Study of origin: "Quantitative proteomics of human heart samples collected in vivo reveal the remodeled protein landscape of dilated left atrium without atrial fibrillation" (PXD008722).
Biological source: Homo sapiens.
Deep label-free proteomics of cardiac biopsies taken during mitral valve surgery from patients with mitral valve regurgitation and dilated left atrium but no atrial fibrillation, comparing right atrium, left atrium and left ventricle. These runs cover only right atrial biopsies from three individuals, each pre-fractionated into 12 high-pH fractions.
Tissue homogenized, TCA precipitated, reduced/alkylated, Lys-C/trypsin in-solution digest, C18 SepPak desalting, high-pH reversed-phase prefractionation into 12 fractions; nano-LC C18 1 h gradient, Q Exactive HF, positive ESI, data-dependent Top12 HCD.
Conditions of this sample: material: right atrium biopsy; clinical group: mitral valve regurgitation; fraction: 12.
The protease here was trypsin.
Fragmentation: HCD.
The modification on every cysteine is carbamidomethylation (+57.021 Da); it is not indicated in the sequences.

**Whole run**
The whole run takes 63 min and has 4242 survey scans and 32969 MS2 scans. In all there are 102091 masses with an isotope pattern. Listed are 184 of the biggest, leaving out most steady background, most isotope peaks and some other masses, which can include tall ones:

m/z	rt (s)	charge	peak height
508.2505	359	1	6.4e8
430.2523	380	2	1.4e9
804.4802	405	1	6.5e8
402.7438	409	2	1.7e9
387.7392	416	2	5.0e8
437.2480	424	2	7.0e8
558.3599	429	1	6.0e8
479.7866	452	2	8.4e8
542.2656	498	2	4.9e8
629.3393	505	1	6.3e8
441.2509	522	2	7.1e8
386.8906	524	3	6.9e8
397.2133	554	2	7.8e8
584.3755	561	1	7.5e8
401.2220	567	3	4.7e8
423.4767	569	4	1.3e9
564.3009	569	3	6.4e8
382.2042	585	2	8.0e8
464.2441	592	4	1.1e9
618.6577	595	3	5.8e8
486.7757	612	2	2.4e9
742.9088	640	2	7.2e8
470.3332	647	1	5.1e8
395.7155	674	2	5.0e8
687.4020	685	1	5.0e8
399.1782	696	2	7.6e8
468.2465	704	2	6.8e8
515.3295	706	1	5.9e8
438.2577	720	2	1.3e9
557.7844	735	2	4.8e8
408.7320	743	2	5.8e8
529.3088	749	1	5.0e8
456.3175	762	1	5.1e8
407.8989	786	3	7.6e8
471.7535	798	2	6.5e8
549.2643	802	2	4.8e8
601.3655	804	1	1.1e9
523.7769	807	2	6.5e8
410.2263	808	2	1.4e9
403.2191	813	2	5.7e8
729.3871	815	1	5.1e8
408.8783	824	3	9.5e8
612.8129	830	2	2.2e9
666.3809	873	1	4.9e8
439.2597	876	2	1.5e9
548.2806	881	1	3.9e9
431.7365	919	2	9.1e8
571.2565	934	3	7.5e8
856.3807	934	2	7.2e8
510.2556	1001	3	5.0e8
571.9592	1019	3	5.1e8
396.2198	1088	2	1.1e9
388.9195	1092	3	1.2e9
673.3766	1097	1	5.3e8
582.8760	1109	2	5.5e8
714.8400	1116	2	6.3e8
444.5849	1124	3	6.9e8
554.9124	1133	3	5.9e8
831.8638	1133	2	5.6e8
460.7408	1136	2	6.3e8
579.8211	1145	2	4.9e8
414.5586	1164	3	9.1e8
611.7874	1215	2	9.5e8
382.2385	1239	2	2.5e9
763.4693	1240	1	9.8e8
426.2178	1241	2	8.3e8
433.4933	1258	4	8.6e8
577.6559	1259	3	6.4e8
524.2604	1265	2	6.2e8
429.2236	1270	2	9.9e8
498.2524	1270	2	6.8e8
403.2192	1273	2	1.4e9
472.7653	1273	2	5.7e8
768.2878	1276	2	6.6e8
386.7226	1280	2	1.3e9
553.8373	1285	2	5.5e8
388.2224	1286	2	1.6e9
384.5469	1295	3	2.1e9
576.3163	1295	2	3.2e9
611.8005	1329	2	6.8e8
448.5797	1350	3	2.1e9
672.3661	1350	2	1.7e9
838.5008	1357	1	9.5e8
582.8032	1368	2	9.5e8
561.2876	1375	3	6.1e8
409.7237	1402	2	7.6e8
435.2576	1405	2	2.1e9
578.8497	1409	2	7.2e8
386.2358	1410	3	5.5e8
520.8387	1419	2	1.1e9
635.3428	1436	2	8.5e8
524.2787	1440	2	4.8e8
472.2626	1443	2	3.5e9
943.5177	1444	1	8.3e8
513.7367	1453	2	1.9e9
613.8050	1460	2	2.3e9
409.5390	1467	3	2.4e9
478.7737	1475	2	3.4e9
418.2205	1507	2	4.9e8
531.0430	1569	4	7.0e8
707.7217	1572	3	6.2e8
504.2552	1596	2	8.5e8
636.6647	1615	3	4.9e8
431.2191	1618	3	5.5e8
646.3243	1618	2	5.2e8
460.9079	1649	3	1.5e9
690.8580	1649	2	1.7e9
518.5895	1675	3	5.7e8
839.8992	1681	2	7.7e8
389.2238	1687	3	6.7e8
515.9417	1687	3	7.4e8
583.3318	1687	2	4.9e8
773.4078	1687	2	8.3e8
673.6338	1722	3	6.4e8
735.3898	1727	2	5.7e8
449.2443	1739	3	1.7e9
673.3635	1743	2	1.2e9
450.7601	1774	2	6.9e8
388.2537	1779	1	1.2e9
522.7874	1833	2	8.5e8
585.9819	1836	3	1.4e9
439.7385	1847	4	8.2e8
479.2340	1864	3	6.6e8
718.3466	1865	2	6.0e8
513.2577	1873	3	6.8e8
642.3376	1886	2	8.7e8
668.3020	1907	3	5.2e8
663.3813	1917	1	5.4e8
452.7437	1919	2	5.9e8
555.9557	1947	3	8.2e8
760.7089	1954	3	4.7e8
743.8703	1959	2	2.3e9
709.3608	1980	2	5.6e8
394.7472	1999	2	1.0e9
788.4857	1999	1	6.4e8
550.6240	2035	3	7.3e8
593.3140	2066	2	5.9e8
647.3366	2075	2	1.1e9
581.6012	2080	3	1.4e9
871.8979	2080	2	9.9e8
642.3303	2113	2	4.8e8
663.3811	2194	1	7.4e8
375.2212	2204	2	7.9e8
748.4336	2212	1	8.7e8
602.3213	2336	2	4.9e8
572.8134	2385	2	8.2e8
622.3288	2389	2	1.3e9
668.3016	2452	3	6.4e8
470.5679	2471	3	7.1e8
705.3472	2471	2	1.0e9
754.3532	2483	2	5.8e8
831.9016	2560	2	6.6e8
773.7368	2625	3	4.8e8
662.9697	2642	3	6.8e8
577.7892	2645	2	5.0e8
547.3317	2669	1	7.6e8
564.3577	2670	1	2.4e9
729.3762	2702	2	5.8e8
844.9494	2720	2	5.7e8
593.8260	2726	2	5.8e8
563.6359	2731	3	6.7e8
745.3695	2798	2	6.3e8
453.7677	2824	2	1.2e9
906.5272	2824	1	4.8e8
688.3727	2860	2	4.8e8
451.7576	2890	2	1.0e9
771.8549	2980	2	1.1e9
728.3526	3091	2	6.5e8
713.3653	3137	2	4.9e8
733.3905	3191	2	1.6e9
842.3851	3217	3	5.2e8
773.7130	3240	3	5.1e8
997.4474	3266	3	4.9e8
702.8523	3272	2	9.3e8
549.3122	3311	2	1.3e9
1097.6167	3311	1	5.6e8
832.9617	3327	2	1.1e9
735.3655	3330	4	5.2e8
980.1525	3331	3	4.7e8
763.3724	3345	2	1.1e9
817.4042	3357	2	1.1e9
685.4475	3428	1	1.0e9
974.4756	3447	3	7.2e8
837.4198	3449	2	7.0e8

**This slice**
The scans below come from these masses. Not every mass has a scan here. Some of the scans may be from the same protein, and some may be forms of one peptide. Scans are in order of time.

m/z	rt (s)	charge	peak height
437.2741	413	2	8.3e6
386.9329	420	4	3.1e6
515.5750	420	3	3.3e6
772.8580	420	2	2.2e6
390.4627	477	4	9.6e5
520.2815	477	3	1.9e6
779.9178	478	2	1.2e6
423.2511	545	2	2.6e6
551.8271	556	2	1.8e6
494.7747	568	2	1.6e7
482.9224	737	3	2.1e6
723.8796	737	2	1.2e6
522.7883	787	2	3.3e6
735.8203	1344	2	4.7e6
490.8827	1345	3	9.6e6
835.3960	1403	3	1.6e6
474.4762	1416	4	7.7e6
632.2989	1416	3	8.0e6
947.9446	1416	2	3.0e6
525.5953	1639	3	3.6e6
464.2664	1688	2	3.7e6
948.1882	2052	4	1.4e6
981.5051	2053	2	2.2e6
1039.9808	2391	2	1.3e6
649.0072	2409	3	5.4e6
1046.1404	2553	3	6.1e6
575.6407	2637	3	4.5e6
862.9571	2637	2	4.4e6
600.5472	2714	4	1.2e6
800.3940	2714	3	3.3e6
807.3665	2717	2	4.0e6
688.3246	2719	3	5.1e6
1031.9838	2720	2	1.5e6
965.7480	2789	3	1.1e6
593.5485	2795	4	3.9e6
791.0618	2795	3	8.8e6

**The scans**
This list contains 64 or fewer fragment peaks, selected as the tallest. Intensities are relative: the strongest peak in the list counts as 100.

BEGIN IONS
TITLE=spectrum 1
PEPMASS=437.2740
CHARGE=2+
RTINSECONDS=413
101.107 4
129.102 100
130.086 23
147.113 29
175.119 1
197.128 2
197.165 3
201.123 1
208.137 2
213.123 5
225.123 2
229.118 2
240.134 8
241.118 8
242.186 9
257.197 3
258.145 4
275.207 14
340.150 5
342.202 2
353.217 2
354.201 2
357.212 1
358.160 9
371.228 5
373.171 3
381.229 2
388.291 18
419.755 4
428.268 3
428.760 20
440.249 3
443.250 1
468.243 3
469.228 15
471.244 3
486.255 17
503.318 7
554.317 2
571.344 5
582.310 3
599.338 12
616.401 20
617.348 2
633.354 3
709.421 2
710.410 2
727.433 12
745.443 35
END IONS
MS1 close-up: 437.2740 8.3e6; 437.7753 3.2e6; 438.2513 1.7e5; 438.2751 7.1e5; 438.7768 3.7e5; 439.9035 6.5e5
Putative peptide: KEIDIKK (0.99)
Assigned peaks: a1 (101.107) | y1-H2O (129.102) | y1-NH3 (130.086) | y1 (147.113) | internal ID-CO (201.123) | internal ID (229.118) | b2-H2O (240.134) | b2-NH3 (241.118) | internal IK (242.186) | y2-H2O (257.197) | b2 (258.145) | y2 (275.207) | internal EID-H2O (340.150) | internal IDI (342.202) | b3-H2O (353.217) | b3-NH3 (354.201) | internal DIK (357.212) | internal EID (358.160) | b3 (371.228) | y3 (388.291) | parent-H2O²⁺ (428.268) | parent-NH3²⁺ (428.760) | b4-H2O (468.243) | b4-NH3 (469.228) | internal EIDI (471.244) | b4 (486.255) | y4 (503.318) | a5 (571.344) | b5-NH3 (582.310) | b5 (599.338) | y5 (616.401) | b6-H2O (709.421) | b6-NH3 (710.410) | b6 (727.433) | y6 (745.443)

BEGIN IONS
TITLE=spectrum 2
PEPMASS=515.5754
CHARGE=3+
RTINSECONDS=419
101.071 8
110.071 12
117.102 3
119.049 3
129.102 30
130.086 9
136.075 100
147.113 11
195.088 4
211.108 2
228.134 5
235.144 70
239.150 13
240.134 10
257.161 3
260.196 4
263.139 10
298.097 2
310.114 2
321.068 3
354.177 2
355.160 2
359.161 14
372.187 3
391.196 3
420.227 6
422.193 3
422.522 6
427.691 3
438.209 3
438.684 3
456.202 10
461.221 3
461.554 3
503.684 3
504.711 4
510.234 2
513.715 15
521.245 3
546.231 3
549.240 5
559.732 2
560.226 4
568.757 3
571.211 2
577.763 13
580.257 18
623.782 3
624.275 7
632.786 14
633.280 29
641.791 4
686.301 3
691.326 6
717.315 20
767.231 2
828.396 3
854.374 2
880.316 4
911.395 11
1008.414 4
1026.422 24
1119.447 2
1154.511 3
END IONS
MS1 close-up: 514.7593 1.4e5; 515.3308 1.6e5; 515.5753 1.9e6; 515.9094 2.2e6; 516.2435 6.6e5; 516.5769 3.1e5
Putative peptide: YVQKDGHHCCLK (0.99)
Assigned peaks: imm. Q (101.071) | imm. H (110.071) | y1-H2O (129.102) | y1-NH3 (130.086) | imm. Y (136.075) | y1 (147.113) | internal GH (195.088) | internal VQ (228.134) | a2 (235.144) | internal QK (257.161) | y2 (260.196) | b2 (263.139) | internal HC (298.097) | internal DGH (310.114) | internal CC (321.068) | y5²⁺ (359.161) | internal QKD (372.187) | b3 (391.196) | y3 (420.227) | y6²⁺ (427.691) | internal KDGH (438.209) | y7²⁺ (456.202) | y11³⁺ (461.221) | y11³⁺ iso1 (461.554) | y8-H2O²⁺ (504.711) | y8²⁺ (513.715) | y9-H2O²⁺ (568.757) | internal HCCL (571.211) | y9²⁺ (577.763) | y4 (580.257) | y10-H2O²⁺ (632.786) | y10-NH3²⁺ (633.280) | y10²⁺ (641.791) | y11²⁺ (691.326) | y5 (717.315) | b7 (828.396) | y6 (854.374) | y7 (911.395) | y8-H2O (1008.414) | y8 (1026.422) | y9 (1154.511)

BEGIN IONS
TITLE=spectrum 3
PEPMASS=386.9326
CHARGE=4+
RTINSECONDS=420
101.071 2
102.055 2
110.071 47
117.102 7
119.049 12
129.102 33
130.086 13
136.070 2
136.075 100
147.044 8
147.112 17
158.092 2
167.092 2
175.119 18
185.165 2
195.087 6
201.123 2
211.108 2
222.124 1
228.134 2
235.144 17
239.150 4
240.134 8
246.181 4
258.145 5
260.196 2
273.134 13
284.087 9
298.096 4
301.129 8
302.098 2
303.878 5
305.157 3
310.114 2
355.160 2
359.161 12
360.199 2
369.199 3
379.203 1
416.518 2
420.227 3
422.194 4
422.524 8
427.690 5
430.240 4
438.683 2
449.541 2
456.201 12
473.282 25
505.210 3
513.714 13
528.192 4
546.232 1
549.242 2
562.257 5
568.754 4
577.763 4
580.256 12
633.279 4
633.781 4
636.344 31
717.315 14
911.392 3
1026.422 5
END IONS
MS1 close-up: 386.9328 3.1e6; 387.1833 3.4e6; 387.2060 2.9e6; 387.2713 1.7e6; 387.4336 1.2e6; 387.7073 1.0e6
The same neutral mass as scan 2, in a different charge state and at about the same time. The peaks in common include scan 2's y5, y5²⁺, y6²⁺, y7, y7²⁺, y8, y8²⁺ and y9²⁺.
Putative peptide: YVQKDGHHCCLK (0.99)
Assigned peaks: imm. Q (101.071) | imm. H (110.071) | y1-H2O (129.102) | y1-NH3 (130.086) | imm. Y (136.075) | y1 (147.112) | internal GH-CO (167.092) | internal GH (195.087) | internal VQ (228.134) | a2 (235.144) | y2 (260.196) | internal HC (298.096) | internal DGH (310.114) | y5²⁺ (359.161) | y3 (420.227) | y6²⁺ (427.690) | y7²⁺ (456.201) | y8²⁺ (513.714) | y9-H2O²⁺ (568.754) | y9²⁺ (577.763) | y4 (580.256) | y10-NH3²⁺ (633.279) | y10-NH3²⁺ iso1 (633.781) | y5 (717.315) | y7 (911.392) | y8 (1026.422)

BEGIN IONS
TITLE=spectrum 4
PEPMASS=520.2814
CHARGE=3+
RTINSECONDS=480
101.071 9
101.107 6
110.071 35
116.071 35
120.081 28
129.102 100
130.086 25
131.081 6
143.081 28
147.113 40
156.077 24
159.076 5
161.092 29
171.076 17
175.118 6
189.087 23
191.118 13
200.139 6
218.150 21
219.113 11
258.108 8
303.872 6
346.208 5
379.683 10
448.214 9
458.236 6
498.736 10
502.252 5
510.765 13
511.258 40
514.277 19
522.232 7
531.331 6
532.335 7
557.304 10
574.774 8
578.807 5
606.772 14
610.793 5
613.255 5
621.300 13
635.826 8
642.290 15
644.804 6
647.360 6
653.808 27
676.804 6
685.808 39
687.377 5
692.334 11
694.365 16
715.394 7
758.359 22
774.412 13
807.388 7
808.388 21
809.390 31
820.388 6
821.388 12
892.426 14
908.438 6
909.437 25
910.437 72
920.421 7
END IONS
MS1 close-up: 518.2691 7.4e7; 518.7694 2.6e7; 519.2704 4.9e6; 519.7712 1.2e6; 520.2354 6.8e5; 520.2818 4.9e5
Putative peptide: ESGRKVQSGNINAAK (0.99)
Assigned peaks: imm. Q (101.071) | imm. K (101.107) | y1-H2O (129.102) | y1-NH3 (130.086) | y1 (147.113) | a2 (189.087) | y2-H2O (200.139) | y2 (218.150) | parent-H2O³⁺ (514.277) | b11²⁺ (578.807) | b12²⁺ (635.826) | y7 (687.377) | y14²⁺ (715.394) | y8 (774.412)

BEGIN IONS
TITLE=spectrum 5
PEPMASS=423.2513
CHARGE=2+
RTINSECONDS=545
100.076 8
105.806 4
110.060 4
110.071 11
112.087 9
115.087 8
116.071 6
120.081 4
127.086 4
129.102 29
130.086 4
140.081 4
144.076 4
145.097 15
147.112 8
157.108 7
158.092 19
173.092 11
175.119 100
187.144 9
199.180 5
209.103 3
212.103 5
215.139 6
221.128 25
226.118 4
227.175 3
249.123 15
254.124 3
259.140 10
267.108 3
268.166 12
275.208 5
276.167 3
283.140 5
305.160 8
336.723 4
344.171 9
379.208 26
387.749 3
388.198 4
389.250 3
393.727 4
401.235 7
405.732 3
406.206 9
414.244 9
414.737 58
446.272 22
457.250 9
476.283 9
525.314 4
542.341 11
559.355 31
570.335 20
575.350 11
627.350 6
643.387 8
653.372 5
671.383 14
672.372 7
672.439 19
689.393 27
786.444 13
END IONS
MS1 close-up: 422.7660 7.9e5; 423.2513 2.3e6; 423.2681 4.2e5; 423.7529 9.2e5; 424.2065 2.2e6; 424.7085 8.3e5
Putative peptide: RNVSLTR (0.99)
Assigned peaks: imm. R-NH3 (112.087) | y1-H2O (157.108) | y1-NH3 (158.092) | y1 (175.119) | internal LT-CO (187.144) | internal LT (215.139) | b2-NH3 (254.124) | y2-NH3 (259.140) | y2 (276.167) | y3 (389.250) | parent-H2O²⁺ (414.244) | parent-NH3²⁺ (414.737) | b4 (457.250) | y4 (476.283) | a5 (542.341) | b5 (570.335) | y5 (575.350) | a6 (643.387) | b6-H2O (653.372) | b6 (671.383) | y6-NH3 (672.372) | y6 (689.393)

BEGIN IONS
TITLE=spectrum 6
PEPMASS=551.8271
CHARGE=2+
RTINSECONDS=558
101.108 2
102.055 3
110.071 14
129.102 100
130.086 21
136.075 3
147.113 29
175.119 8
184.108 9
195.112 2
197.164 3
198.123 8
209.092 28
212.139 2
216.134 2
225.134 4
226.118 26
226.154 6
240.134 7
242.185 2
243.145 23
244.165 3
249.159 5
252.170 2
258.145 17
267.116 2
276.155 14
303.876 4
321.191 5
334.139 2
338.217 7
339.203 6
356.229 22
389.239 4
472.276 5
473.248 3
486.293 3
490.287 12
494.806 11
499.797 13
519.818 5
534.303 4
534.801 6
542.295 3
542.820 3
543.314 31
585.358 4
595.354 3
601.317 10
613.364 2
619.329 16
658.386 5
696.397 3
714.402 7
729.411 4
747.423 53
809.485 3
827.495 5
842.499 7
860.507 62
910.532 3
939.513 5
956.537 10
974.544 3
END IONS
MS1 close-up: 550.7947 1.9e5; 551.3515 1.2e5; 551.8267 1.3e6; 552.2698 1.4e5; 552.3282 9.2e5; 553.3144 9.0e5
Putative peptide: no reliable match

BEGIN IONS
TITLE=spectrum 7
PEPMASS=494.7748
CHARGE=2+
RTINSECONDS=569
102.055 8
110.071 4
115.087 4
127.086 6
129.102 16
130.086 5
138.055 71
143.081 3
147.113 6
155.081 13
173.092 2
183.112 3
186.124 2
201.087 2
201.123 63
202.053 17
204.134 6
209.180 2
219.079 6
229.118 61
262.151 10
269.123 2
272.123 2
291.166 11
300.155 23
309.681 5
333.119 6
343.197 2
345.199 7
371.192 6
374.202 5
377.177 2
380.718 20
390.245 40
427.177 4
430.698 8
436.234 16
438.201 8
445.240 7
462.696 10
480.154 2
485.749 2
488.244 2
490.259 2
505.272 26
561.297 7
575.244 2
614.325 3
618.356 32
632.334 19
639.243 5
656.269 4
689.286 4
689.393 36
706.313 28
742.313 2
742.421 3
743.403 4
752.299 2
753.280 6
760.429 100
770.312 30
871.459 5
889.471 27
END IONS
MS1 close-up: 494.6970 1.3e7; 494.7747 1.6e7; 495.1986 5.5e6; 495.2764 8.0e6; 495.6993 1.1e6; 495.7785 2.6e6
Putative peptide: VEAALDSRK (0.99)
Assigned peaks: imm. E (102.055) | internal AA-CO (115.087) | y1-H2O (129.102) | y1-NH3 (130.086) | internal AA (143.081) | y1 (147.113) | internal EA-CO (173.092) | internal EA (201.087) | a2 (201.123) | b2 (229.118) | internal EAA (272.123) | b3 (300.155) | y5²⁺ (309.681) | a4 (343.197) | y6²⁺ (345.199) | b4 (371.192) | y7²⁺ (380.718) | y3 (390.245) | y8-H2O²⁺ (436.234) | y8²⁺ (445.240) | y4-NH3 (488.244) | y4 (505.272) | y5 (618.356) | y6 (689.393) | y7-H2O (742.421) | y7-NH3 (743.403) | y7 (760.429) | y8-H2O (871.459) | y8 (889.471)

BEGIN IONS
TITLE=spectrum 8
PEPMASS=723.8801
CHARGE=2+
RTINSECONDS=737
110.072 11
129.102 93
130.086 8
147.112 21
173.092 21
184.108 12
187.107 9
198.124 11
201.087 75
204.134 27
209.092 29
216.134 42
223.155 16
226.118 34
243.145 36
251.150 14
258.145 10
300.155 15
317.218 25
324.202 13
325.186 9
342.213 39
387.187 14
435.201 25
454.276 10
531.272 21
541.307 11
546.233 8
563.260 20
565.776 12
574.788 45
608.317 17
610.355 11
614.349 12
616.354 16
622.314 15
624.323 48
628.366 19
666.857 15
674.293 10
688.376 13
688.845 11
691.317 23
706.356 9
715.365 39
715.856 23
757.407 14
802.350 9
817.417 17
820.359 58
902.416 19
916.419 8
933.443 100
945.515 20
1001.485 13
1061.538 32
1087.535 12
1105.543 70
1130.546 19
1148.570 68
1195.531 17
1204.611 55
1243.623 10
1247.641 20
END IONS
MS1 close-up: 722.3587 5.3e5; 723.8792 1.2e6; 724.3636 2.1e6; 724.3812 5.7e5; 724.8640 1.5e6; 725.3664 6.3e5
Putative peptide: NKVCKEFSHLGK (0.99)
Assigned peaks: imm. H (110.072) | y1-H2O (129.102) | y1-NH3 (130.086) | y1 (147.112) | y2-NH3 (187.107) | y2 (204.134) | b2-NH3 (226.118) | b2 (243.145) | y3 (317.218) | b3-H2O (324.202) | b3-NH3 (325.186) | b3 (342.213) | y4 (454.276) | y5 (541.307) | b9²⁺ (565.776) | b10²⁺ (622.314) | y11²⁺ (666.857) | y6 (688.376) | parent-NH3²⁺ (715.365) | y7 (817.417) | y8 (945.515) | y9-H2O (1087.535) | y9 (1105.543) | b9 (1130.546) | y10 (1204.611) | b10 (1243.623)
Probably co-isolated: AEVSKLEQQCQK, charge 2, m/z 724.36; its peaks: b2 (201.087) | b3 (300.155) | b4 (387.187) | y3 (435.201) | y4 (563.260) | b6 (628.366) | y5 (691.317) | b7 (757.407) | y6 (820.359) | y7 (933.443) | y8 (1061.538) | y9 (1148.570) | y10 (1247.641)

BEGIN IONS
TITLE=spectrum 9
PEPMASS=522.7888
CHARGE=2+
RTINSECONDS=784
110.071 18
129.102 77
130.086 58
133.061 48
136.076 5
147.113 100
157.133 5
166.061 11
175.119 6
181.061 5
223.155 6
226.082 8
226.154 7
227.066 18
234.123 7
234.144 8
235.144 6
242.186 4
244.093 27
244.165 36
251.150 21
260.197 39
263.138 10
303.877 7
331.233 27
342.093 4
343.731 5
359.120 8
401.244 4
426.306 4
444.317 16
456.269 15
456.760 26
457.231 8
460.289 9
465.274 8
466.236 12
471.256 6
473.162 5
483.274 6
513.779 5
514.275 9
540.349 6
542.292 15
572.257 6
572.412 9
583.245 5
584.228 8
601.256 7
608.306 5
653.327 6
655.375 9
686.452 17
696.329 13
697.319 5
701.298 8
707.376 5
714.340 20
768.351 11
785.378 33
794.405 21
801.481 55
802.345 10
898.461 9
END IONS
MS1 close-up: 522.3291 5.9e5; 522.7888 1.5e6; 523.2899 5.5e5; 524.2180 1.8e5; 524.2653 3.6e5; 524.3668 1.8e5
Putative peptide: DQDNKIAIK (0.99)
Assigned peaks: y1-H2O (129.102) | y1-NH3 (130.086) | y1 (147.113) | b2-H2O (226.082) | b2-NH3 (227.066) | y2-H2O (242.186) | b2 (244.093) | y2 (260.197) | y3 (331.233) | b3-NH3 (342.093) | y6²⁺ (343.731) | b3 (359.120) | y7²⁺ (401.244) | y4-H2O (426.306) | y4 (444.317) | y8-H2O²⁺ (456.269) | y8-NH3²⁺ (456.760) | y8²⁺ (465.274) | internal DNKI (471.256) | b4 (473.162) | parent-H2O²⁺ (513.779) | parent-NH3²⁺ (514.275) | y5 (572.412) | b5-H2O (583.245) | b5-NH3 (584.228) | b5 (601.256) | y6 (686.452) | b6-H2O (696.329) | b6-NH3 (697.319) | b6 (714.340) | b7-NH3 (768.351) | b7 (785.378) | y7 (801.481) | b8 (898.461)

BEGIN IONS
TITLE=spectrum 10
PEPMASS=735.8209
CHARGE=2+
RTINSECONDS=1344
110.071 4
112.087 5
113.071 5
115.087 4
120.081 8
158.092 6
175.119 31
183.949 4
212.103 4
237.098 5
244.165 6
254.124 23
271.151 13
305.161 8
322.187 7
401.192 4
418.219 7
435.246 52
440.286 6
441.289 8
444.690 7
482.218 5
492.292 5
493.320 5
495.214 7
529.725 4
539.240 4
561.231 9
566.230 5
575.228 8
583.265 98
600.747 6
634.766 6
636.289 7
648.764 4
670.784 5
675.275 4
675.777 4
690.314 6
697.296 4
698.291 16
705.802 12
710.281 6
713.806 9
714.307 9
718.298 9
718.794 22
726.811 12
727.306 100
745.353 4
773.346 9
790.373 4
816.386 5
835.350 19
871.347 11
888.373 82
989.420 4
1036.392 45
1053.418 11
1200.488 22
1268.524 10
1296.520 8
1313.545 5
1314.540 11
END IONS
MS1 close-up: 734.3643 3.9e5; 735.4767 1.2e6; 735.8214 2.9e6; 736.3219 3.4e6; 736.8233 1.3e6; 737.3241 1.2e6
Putative peptide: NRFW(diox)HDTCFR (0.90)
Assigned peaks: imm. H (110.071) | imm. R-NH3 (112.087) | imm. F (120.081) | y1-NH3 (158.092) | y1 (175.119) | b2-NH3 (254.124) | b2 (271.151) | y2-NH3 (305.161) | y2 (322.187) | b3-NH3 (401.192) | b3 (418.219) | b6²⁺ (444.690) | y3 (482.218) | b7²⁺ (495.214) | b8²⁺ (575.228) | y4 (583.265) | y8²⁺ (600.747) | b4 (636.289) | b9²⁺ (648.764) | y5 (698.291) | parent-H2O²⁺ (726.811) | parent-NH3²⁺ (727.306) | a5 (745.353) | b5 (773.346) | y6 (835.350) | b6-NH3 (871.347) | b6 (888.373) | b7 (989.420) | y7-NH3 (1036.392) | y7 (1053.418) | y8 (1200.488) | a9 (1268.524) | b9 (1296.520)

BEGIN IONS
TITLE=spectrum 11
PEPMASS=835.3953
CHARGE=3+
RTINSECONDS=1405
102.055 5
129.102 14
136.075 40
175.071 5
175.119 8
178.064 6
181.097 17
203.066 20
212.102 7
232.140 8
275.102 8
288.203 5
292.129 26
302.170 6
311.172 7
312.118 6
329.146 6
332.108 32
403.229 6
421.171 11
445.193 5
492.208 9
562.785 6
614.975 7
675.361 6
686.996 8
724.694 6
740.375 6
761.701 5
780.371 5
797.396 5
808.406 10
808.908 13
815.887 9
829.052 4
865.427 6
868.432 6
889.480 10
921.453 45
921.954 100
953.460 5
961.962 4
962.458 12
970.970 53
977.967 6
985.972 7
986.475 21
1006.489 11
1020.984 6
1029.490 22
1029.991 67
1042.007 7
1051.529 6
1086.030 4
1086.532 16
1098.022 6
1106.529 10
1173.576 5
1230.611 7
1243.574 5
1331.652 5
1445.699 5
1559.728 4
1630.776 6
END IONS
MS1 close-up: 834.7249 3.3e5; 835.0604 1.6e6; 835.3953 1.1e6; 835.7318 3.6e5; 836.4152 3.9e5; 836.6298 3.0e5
Putative peptide: YQEAAPNVANNTGPHAASCFGAKK selected as M+1 (0.99)
Assigned peaks: imm. E (102.055) | y1-H2O (129.102) | imm. Y (136.075) | b2-NH3 (275.102) | b2 (292.129) | internal PNV (311.172) | internal QEA (329.146) | b3 (421.171) | b4 (492.208) | y15²⁺ (780.371) | y7 (797.396) | y16²⁺ (815.887) | parent-H2O³⁺ (829.052) | y17²⁺ (865.427) | y8 (868.432) | y9-H2O (921.453) | y19-H2O²⁺ (961.962) | y19-NH3²⁺ (962.458) | y19²⁺ (970.970) | y20²⁺ (1006.489) | y21²⁺ (1042.007) | y22-NH3²⁺ (1098.022) | y22²⁺ (1106.529) | y11 (1173.576) | y12 (1230.611) | y13 (1331.652) | y14 (1445.699) | y15 (1559.728) | y16 (1630.776)

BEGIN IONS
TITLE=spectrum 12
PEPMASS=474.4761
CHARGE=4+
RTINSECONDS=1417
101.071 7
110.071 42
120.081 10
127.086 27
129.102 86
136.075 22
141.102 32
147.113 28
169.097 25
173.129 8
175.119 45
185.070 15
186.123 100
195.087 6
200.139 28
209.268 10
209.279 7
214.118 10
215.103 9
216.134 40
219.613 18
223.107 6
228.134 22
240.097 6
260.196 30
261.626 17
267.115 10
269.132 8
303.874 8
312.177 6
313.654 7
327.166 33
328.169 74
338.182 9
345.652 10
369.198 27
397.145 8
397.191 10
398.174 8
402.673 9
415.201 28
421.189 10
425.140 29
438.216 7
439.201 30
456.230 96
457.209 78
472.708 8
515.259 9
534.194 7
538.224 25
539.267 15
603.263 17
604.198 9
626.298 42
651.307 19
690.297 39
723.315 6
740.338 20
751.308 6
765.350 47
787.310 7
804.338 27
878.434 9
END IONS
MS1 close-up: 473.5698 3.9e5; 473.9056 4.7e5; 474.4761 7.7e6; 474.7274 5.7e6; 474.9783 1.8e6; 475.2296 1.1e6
Putative peptide: NVDDGHIININSM(ox)SGHR (0.99)
Assigned peaks: imm. H (110.071) | y1 (175.119) | a2 (186.123) | b2 (214.118) | y4-H2O²⁺ (219.613) | y2 (312.177) | y6-CH4SO²⁺ (313.654) | y6²⁺ (345.652) | y3 (369.198) | y7²⁺ (402.673) | internal DDGH (425.140) | y4-H2O (438.216) | y4-NH3 (439.201) | y4 (456.230) | y5-CH4SO (539.267) | y5 (603.263) | y6-CH4SO (626.298) | y6 (690.297) | y7-CH4SO (740.338) | y7-NH3 (787.310) | y7 (804.338)

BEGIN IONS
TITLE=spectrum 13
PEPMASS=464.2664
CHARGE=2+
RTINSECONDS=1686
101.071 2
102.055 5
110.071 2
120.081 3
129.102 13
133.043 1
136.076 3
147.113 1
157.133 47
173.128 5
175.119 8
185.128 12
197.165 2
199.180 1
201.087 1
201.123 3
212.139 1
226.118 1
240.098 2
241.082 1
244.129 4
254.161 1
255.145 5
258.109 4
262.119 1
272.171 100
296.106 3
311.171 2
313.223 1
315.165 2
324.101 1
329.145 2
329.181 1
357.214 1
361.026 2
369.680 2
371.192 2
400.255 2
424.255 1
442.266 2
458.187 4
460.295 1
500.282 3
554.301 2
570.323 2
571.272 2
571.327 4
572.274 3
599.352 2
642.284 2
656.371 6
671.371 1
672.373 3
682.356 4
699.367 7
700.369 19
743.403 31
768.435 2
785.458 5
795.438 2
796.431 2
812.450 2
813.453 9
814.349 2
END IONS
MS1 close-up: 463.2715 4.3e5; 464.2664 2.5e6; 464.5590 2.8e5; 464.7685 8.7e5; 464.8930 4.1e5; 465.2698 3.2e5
Putative peptide: AISGVLDPR (0.99)
Assigned peaks: a2 (157.133) | internal IS-CO (173.128) | y1 (175.119) | b2 (185.128) | internal IS (201.123) | internal SGV-H2O (226.118) | internal SGV (244.129) | y2-H2O (254.161) | y2-NH3 (255.145) | y2 (272.171) | b4-H2O (311.171) | b4 (329.181) | internal ISGV (357.214) | y4 (500.282) | y5 (599.352) | y7 (743.403)

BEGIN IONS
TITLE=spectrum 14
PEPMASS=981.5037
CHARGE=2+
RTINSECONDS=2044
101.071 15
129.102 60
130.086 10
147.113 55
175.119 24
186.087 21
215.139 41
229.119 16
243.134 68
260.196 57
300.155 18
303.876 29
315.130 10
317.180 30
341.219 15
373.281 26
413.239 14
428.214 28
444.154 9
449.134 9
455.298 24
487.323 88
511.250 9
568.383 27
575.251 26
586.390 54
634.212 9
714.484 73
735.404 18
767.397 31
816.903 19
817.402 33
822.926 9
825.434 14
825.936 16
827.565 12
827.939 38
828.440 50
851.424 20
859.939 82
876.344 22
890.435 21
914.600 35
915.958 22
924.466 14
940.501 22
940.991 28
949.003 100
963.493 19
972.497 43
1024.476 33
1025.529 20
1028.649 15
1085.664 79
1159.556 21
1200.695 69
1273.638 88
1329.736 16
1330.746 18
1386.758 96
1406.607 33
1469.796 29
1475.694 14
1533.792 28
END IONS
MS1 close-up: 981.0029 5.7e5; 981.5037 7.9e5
Putative peptide: LEGQM(ox)GEDGNSIKVNLIK selected as M+1 (0.99)
Assigned peaks: imm. Q (101.071) | y1-H2O (129.102) | y1-NH3 (130.086) | y1 (147.113) | internal GQ (186.087) | a2 (215.139) | b2 (243.134) | y2 (260.196) | b3 (300.155) | internal EGQ (315.130) | internal NLI (341.219) | y3 (373.281) | b4 (428.214) | internal M(ox)GED (449.134) | internal IKVN (455.298) | y4 (487.323) | b5-CH4SO (511.250) | b5 (575.251) | y5 (586.390) | y6 (714.484) | y14-CH4SO²⁺ (735.404) | y14²⁺ (767.397) | y7 (827.565) | y16-CH4SO²⁺ (827.939) | y16-CH4SO²⁺ iso1 (828.440) | y16²⁺ (859.939) | b8 (876.344) | y8 (914.600) | y17-NH3²⁺ (915.958) | y17²⁺ (924.466) | parent-CH4SO²⁺ (949.003) | parent-NH3²⁺ (972.497) | y9 (1028.649) | y10 (1085.664) | y11 (1200.695) | y12 (1329.736) | y12 iso1 (1330.746) | y13 (1386.758) | y14-CH4SO (1469.796) | y14 (1533.792)

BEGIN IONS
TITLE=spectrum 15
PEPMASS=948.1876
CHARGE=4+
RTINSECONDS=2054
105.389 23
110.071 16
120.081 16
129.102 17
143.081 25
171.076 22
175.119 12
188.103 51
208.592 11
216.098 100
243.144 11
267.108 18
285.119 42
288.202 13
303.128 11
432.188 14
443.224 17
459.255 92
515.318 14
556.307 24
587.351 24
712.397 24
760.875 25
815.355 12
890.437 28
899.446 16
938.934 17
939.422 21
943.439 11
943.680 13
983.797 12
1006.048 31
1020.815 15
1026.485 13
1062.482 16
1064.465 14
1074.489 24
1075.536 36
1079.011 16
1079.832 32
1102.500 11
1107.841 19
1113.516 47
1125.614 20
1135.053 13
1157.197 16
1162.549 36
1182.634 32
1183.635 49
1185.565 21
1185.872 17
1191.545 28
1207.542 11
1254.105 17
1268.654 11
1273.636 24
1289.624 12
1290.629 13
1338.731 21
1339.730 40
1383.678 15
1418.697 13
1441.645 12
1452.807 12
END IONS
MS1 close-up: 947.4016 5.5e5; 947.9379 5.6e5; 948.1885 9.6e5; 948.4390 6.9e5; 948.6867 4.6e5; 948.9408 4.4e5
Putative peptide: NTSFTCQNEQAHTLETEYIHDETGGSHIKPQSK selected as M+2 (0.85)
Assigned peaks: imm. H (110.071) | imm. F (120.081) | y1-H2O (129.102) | a2 (188.103) | b2 (216.098) | b3-H2O (285.119) | b3 (303.128) | b4-H2O (432.188) | y4 (459.255) | y5 (587.351) | y14²⁺ (760.875) | y16-NH3²⁺ (890.437) | parent-NH3⁴⁺ (943.439) | y26³⁺ (983.797) | y27³⁺ (1026.485) | y28³⁺ (1079.832) | y29³⁺ (1113.516) | y20²⁺ (1135.053) | y30³⁺ (1162.549) | y21²⁺ (1185.565) | y31³⁺ (1191.545) | y22²⁺ (1254.105) | y12 (1268.654) | y23²⁺ (1289.624) | y13 (1383.678)

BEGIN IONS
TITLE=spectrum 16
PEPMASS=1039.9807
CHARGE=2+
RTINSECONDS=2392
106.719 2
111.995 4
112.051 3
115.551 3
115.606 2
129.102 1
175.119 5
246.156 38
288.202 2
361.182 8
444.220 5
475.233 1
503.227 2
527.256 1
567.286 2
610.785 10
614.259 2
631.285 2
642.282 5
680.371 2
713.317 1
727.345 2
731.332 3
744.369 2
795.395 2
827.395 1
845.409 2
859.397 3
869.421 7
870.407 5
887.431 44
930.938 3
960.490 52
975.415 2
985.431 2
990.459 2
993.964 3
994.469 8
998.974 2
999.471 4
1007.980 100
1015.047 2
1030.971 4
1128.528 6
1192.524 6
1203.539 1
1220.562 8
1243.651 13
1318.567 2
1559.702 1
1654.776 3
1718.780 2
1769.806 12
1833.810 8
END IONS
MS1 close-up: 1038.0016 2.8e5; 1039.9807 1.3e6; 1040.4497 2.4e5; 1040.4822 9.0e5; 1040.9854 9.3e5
Putative peptide: AM(ox)GNLQIDFADPSRADDAR (0.99)
Assigned peaks: y1 (175.119) | y2 (246.156) | y3 (361.182) | a5 (475.233) | b5 (503.227) | internal PSRAD (527.256) | b6-CH4SO (567.286) | y11²⁺ (610.785) | b6-NH3 (614.259) | b6 (631.285) | internal PSRADD (642.282) | b7-CH4SO (680.371) | b7-NH3 (727.345) | b7 (744.369) | b8-CH4SO (795.395) | y15²⁺ (845.409) | b8 (859.397) | y8-H2O (869.421) | y8-NH3 (870.407) | y8 (887.431) | y17²⁺ (930.938) | y9-NH3 (985.431) | parent-CH4SO²⁺ (1007.980) | parent-H2O²⁺ (1030.971) | b11-CH4SO (1128.528) | b11 (1192.524) | y11-NH3 (1203.539) | y11 (1220.562) | y12-NH3 (1318.567) | y14-NH3 (1559.702) | b16-CH4SO (1654.776) | b16 (1718.780) | b17-CH4SO (1769.806) | b17 (1833.810)

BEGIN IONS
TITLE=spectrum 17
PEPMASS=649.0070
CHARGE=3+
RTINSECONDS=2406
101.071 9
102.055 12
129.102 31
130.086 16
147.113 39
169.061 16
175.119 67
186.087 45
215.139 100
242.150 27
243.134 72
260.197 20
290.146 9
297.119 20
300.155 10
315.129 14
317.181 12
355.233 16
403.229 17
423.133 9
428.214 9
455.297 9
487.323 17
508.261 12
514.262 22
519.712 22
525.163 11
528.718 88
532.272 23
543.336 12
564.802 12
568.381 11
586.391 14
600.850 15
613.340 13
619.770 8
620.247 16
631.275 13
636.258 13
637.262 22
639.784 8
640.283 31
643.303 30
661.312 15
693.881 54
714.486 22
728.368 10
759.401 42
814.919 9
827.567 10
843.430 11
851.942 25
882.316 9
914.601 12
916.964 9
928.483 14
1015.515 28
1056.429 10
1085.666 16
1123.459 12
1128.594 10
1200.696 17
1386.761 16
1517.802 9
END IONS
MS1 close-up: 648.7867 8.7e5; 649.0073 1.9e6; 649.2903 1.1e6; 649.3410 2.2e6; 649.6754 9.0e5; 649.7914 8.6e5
Putative peptide: LEGQMGEDGNSIKVNLIK (0.99)
Assigned peaks: imm. Q (101.071) | imm. E (102.055) | y1-H2O (129.102) | y1-NH3 (130.086) | y1 (147.113) | internal GQ (186.087) | a2 (215.139) | b2 (243.134) | y2 (260.197) | internal EGQ-H2O (297.119) | b3 (300.155) | internal EGQ (315.129) | b4 (428.214) | internal IKVN (455.297) | y4 (487.323) | y10²⁺ (543.336) | y5 (586.391) | y11²⁺ (600.850) | y13²⁺ (693.881) | y6 (714.486) | y14²⁺ (759.401) | y15-NH3²⁺ (814.919) | y7 (827.567) | y16-NH3²⁺ (843.430) | y16²⁺ (851.942) | y8 (914.601) | y10 (1085.666) | y11 (1200.696) | y13 (1386.761) | y14 (1517.802)

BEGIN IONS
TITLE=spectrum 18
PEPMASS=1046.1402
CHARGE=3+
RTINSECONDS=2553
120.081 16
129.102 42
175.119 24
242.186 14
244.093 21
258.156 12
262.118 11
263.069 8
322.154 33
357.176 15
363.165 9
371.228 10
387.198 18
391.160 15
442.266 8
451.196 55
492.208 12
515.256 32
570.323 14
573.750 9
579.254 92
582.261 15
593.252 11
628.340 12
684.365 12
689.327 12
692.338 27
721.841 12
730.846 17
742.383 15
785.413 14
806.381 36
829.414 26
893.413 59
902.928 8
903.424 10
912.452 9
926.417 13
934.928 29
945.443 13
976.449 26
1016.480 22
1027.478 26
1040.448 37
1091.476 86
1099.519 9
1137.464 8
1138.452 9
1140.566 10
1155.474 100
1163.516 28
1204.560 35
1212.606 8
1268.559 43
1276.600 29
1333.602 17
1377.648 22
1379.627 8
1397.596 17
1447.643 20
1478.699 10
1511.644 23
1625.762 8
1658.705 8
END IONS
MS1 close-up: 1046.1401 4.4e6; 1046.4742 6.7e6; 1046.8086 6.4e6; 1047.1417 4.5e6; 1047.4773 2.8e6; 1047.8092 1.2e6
Putative peptide: LKEAQNTCAM(ox)LTTFNEIDMSNIQEM(diox)R (0.55) / LKEAQNTCAM(ox)LTTFNEIDM(diox)SNIQEMR (0.30)
Assigned peaks, assuming the first: imm. F (120.081) | y1 (175.119) | b2 (242.186) | internal NE (244.093) | internal FN (262.118) | internal NEI (357.176) | internal TFN (363.165) | b3 (371.228) | internal FNE (391.160) | b4 (442.266) | internal TFNE (492.208) | b5 (570.323) | b10-NH3²⁺ (573.750) | b10²⁺ (582.261) | b6 (684.365) | b12²⁺ (689.327) | b13-H2O²⁺ (730.846) | b7 (785.413) | b16-NH3²⁺ (926.417) | b16²⁺ (934.928) | b8 (945.443) | b9 (1016.480) | y8 (1040.448) | b10-CH4SO (1099.519) | y9-H2O (1137.464) | y9-NH3 (1138.452) | y9 (1155.474) | b10 (1163.516) | b11-CH4SO (1212.606) | y10 (1268.559) | b11 (1276.600) | b12 (1377.648) | y11 (1397.596) | b13 (1478.699) | y12 (1511.644) | b14 (1625.762) | y13 (1658.705)

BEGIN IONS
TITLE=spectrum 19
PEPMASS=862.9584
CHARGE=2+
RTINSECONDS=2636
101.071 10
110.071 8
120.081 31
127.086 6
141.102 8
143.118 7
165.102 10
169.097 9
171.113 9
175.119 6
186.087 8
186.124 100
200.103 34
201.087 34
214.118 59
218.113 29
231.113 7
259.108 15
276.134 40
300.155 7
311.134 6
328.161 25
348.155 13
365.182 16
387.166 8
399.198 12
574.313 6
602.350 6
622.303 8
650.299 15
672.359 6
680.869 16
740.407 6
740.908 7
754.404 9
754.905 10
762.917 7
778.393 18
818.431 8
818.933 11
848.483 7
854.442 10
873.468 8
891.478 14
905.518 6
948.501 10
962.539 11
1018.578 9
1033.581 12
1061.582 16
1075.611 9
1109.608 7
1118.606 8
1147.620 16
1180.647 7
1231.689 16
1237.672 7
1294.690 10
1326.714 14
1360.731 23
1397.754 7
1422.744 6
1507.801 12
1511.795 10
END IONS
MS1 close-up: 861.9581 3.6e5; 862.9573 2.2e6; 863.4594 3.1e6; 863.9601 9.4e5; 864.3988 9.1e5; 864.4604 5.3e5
Putative peptide: NVNAGGHKLGLGLEFQA (0.99)
Assigned peaks: imm. Q (101.071) | imm. H (110.071) | imm. F (120.081) | internal LG-CO (143.118) | internal LG (171.113) | internal NA (186.087) | a2 (186.124) | y2-H2O (200.103) | y2-NH3 (201.087) | b2 (214.118) | y2 (218.113) | internal FQ (276.134) | internal GLE (300.155) | b3-NH3 (311.134) | b3 (328.161) | y3-NH3 (348.155) | y3 (365.182) | b4 (399.198) | a7 (622.303) | b7 (650.299) | b14-NH3²⁺ (672.359) | b14²⁺ (680.869) | b15²⁺ (754.404) | b15²⁺ iso1 (754.905) | b8 (778.393) | b16²⁺ (818.431) | b16²⁺ iso1 (818.933) | parent-NH3²⁺ (854.442) | b9-H2O (873.468) | b9 (891.478) | b10 (948.501) | b11 (1061.582) | y10 (1075.611) | b12 (1118.606) | b13 (1231.689) | y13 (1326.714) | b14 (1360.731) | y14 (1397.754) | b15 (1507.801) | y15 (1511.795)

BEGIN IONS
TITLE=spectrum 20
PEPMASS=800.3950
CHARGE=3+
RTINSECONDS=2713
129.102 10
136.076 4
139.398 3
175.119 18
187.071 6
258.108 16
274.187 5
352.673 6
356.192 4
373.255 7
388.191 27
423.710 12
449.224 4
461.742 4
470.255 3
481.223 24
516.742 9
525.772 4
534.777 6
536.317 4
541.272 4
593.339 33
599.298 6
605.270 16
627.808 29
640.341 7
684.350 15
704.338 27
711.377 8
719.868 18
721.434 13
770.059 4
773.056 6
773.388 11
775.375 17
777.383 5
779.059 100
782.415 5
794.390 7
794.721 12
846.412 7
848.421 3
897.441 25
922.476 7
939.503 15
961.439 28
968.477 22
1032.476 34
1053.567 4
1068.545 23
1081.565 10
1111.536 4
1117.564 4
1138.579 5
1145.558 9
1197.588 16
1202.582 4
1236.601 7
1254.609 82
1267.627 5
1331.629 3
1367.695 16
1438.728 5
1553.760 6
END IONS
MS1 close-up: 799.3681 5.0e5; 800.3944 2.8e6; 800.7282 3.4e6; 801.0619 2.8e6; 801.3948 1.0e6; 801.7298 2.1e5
Putative peptide: RM(ox)ATEVAADALGEEW(diox)KGYVVR (0.90)
Assigned peaks: imm. Y (136.076) | y1 (175.119) | internal AD (187.071) | internal AAD (258.108) | y2 (274.187) | b6²⁺ (352.673) | y3 (373.255) | b7²⁺ (388.191) | b8²⁺ (423.710) | y7-NH3²⁺ (461.742) | y7²⁺ (470.255) | b9²⁺ (481.223) | b10²⁺ (516.742) | y8-H2O²⁺ (525.772) | y8²⁺ (534.777) | y4 (536.317) | b5-CH4SO (541.272) | y5 (593.339) | y9²⁺ (599.298) | b5 (605.270) | y10²⁺ (627.808) | b6-CH4SO (640.341) | y11²⁺ (684.350) | b6 (704.338) | b7-CH4SO (711.377) | y12²⁺ (719.868) | y6 (721.434) | b7 (775.375) | y13²⁺ (777.383) | parent-CH4SO³⁺ (779.059) | b8-CH4SO (782.415) | parent-H2O³⁺ (794.390) | parent-NH3³⁺ (794.721) | b8 (846.412) | y15²⁺ (848.421) | b9-CH4SO (897.441) | y7-NH3 (922.476) | y7 (939.503) | b9 (961.439) | b10-CH4SO (968.477) | b10 (1032.476) | y8 (1068.545) | b11-CH4SO (1081.565) | a11 (1117.564) | b12-CH4SO (1138.579) | b11 (1145.558) | y9 (1197.588) | b12 (1202.582) | y10-H2O (1236.601) | y10 (1254.609) | b13-CH4SO (1267.627) | b13 (1331.629) | y11 (1367.695) | y12 (1438.728) | y13 (1553.760)

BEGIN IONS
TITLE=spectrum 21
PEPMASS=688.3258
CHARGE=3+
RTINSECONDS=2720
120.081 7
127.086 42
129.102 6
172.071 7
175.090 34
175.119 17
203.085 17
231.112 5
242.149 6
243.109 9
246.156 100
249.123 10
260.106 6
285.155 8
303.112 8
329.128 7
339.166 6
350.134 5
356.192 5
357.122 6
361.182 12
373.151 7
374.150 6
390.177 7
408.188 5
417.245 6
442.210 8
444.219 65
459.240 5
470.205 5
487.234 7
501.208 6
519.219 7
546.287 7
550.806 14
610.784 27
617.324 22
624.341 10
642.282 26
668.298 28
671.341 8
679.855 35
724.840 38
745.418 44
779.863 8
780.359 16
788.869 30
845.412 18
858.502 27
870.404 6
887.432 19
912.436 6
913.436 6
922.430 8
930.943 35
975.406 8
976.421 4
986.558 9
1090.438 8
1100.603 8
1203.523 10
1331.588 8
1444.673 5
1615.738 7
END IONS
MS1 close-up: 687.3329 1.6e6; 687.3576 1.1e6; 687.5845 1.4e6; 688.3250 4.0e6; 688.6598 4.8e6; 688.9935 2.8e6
Compared with scan 16, this peptide measures about 15.99 Da lighter. The peaks in common include scan 16's y1, y2, y3, y8, y11²⁺, y15²⁺ and y17²⁺. Shifted by that mass: that scan's b5 to 487.234.
Putative peptide: AMGNLQIDFADPSRADDAR (0.99)
Assigned peaks: imm. F (120.081) | internal GN (172.071) | a2 (175.090) | y1 (175.119) | b2 (203.085) | internal LQ (242.149) | y2 (246.156) | b3 (260.106) | internal GNL (285.155) | internal MGN (303.112) | internal NLQ (356.192) | b4-NH3 (357.122) | y3 (361.182) | b4 (374.150) | y8²⁺ (444.219) | a5 (459.240) | b5-NH3 (470.205) | b5 (487.234) | y11²⁺ (610.784) | internal PSRADD (642.282) | y12²⁺ (668.298) | y13²⁺ (724.840) | y14-H2O²⁺ (779.863) | y14-NH3²⁺ (780.359) | y14²⁺ (788.869) | y15²⁺ (845.412) | y8-NH3 (870.404) | y8 (887.432) | y17-NH3²⁺ (922.430) | y17²⁺ (930.943)

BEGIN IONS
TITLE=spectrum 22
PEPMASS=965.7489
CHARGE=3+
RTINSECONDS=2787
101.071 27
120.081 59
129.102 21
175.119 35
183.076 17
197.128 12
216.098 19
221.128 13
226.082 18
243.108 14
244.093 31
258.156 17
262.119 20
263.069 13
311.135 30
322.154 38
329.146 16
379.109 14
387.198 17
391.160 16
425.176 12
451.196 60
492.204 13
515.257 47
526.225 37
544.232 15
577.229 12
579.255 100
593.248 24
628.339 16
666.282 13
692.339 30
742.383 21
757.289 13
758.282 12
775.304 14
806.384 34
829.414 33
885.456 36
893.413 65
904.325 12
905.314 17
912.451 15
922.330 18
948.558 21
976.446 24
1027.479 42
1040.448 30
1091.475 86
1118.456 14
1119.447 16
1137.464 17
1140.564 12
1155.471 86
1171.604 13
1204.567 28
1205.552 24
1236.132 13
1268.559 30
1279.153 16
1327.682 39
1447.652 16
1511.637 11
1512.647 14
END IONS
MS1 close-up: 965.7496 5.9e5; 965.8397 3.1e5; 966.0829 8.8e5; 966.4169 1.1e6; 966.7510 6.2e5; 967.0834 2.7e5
Putative peptide: EAQNTCAMLTTFNEIDM(diox)SNIQEM(ox)R (0.35)
Assigned peaks: imm. Q (101.071) | imm. F (120.081) | y1 (175.119) | b2-H2O (183.076) | y2-CH4SO (258.156) | b3-H2O (311.135) | y2 (322.154) | b3 (329.146) | y3-CH4SO (387.198) | internal FNE (391.160) | b4-H2O (425.176) | y3 (451.196) | y4-CH4SO (515.257) | b5-H2O (526.225) | b5 (544.232) | y9-H2O²⁺ (577.229) | y4 (579.255) | y5-CH4SO (628.339) | y5 (692.339) | y6-CH4SO (742.383) | b7-H2O (757.289) | b7-NH3 (758.282) | b7 (775.304) | y6 (806.384) | y7-CH4SO (829.414) | y7 (893.413)

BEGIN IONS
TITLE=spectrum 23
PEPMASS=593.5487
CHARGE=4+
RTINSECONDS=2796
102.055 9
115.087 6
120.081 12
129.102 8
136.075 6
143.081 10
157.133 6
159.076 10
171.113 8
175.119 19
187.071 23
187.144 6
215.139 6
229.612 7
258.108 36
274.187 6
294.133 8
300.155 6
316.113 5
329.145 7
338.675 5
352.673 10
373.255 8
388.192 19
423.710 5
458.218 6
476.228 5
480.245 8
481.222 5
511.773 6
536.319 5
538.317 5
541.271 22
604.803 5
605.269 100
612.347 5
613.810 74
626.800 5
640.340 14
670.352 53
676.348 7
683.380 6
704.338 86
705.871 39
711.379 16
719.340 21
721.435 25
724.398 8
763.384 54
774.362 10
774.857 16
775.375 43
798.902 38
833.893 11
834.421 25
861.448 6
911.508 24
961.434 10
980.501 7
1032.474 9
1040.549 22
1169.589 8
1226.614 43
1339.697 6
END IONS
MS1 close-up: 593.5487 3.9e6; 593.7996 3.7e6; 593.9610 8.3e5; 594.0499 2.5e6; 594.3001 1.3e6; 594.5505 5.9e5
Relative to scan 20, the neutral mass is about 28.00 Da lighter. Shared peaks include scan 20's b9, b9²⁺, b10, y1, y2, y3, y4 and y6. Moved by the same mass, divided by the ion's charge: scan 20's y7 to 911.508, y8 to 1040.549, y9 to 1169.589, y10 to 1226.614, y10²⁺ to 613.810.
Putative peptide: RM(ox)ATEVAADALGEEW(kyn)KGYVVR (0.90)
Assigned peaks: imm. E (102.055) | internal AA-CO (115.087) | imm. Y (136.075) | internal AA (143.081) | internal AD-CO (159.076) | internal VA (171.113) | y1 (175.119) | internal AD (187.071) | b4-H2O²⁺ (229.612) | internal AAD (258.108) | y2 (274.187) | b5-H2O²⁺ (294.133) | internal EVA (300.155) | internal GEE (316.113) | internal AADA (329.145) | b6²⁺ (352.673) | y3 (373.255) | b7²⁺ (388.192) | b8²⁺ (423.710) | b4-H2O (458.218) | b4 (476.228) | b9²⁺ (481.222) | y8-H2O²⁺ (511.773) | y4 (536.319) | b5-CH4SO (541.271) | y10-H2O²⁺ (604.803) | b5 (605.269) | y10²⁺ (613.810) | b6-CH4SO (640.340) | y11²⁺ (670.352) | a6 (676.348) | b6 (704.338) | y12²⁺ (705.871) | b7-CH4SO (711.379) | y6 (721.435) | y13²⁺ (763.384) | b7 (775.375) | y14²⁺ (798.902) | y15²⁺ (834.421) | y7 (911.508) | b9 (961.434) | b10 (1032.474) | y8 (1040.549) | y9 (1169.589) | y10 (1226.614) | y11 (1339.697)

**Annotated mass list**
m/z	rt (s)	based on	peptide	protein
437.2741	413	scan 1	KEIDIKK	CCT3
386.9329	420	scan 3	YVQKDGHHCCLK	FHL1 (or a close relative)
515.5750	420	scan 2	YVQKDGHHCCLK	FHL1 (or a close relative)
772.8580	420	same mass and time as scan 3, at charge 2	YVQKDGHHCCLK	FHL1 (or a close relative)
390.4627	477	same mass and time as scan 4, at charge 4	ESGRKVQSGNINAAK	CCT3
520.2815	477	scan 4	ESGRKVQSGNINAAK	CCT3
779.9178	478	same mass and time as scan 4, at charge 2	ESGRKVQSGNINAAK	CCT3
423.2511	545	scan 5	RNVSLTR	DENND4C
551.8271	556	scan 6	not assigned	-
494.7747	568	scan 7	VEAALDSRK	MRPS26
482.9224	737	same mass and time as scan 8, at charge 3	NKVCKEFSHLGK	GC
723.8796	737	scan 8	NKVCKEFSHLGK	GC
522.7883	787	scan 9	DQDNKIAIK	CTNND1
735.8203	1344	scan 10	NRFW(diox)HDTCFR	FHL1 (or a close relative)
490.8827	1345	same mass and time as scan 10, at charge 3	NRFW(diox)HDTCFR	FHL1 (or a close relative)
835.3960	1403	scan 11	YQEAAPNVANNTGPHAASCFGAKK selected as M+1	CTNND1
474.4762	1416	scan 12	NVDDGHIININSM(ox)SGHR	DHRS11
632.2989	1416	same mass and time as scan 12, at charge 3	NVDDGHIININSM(ox)SGHR	DHRS11
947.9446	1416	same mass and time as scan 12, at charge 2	NVDDGHIININSM(ox)SGHR	DHRS11
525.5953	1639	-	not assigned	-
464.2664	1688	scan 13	AISGVLDPR	MACF1
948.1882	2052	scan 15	NTSFTCQNEQAHTLETEYIHDETGGSHIKPQSK selected as M+2	MACF1
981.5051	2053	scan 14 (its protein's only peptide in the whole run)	LEGQM(ox)GEDGNSIKVNLIK selected as M+1	NCAM1 (rests on one peptide)
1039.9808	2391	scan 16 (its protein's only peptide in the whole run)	AM(ox)GNLQIDFADPSRADDAR	GNAI2 (rests on one peptide)
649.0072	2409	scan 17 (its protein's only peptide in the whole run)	LEGQMGEDGNSIKVNLIK	NCAM1 (rests on one peptide)
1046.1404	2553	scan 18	LKEAQNTCAM(ox)LTTFNEIDMSNIQEM(diox)R (site uncertain)	DLST
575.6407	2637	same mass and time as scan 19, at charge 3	NVNAGGHKLGLGLEFQA	VDAC1
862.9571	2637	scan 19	NVNAGGHKLGLGLEFQA	VDAC1
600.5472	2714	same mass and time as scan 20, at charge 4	RM(ox)ATEVAADALGEEW(diox)KGYVVR	RPS6
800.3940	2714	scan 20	RM(ox)ATEVAADALGEEW(diox)KGYVVR	RPS6
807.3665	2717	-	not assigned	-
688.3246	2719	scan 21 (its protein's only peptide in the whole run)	AMGNLQIDFADPSRADDAR	GNAI2 (rests on one peptide)
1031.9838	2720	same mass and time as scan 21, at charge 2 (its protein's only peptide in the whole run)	AMGNLQIDFADPSRADDAR	GNAI2 (rests on one peptide)
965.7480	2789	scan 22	EAQNTCAMLTTFNEIDM(diox)SNIQEM(ox)R (only a guess)	DLST, if the peptide is right
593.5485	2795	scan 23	RM(ox)ATEVAADALGEEW(kyn)KGYVVR	RPS6
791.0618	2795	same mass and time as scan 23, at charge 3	RM(ox)ATEVAADALGEEW(kyn)KGYVVR	RPS6

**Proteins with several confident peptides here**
- Scans 1 and 4: 2 peptides of T-complex protein 1 subunit gamma (CCT3, P49368). These scans cover residues 17-31 and 191-197 of its 545 residues.
- Scans 2, 3 and 10: 2 peptides of Isoform 5 of Four and a half LIM domains protein 1 (FHL1, Q13642-5). These scans cover residues 35-46 and 74-83 of its 296 residues. Each could also come from a close relative.
- Scans 9 and 11: 2 peptides of Catenin delta-1 (CTNND1, O60716). These scans cover residues 440-448 and 600-623 of its 968 residues.
- Scans 13 and 15: 2 peptides of Microtubule-actin cross-linking factor 1, isoforms 1/2/3/4/5 (MACF1, Q9UPN3). These scans cover residues 2170-2202 and 2374-2382 of its 7388 residues.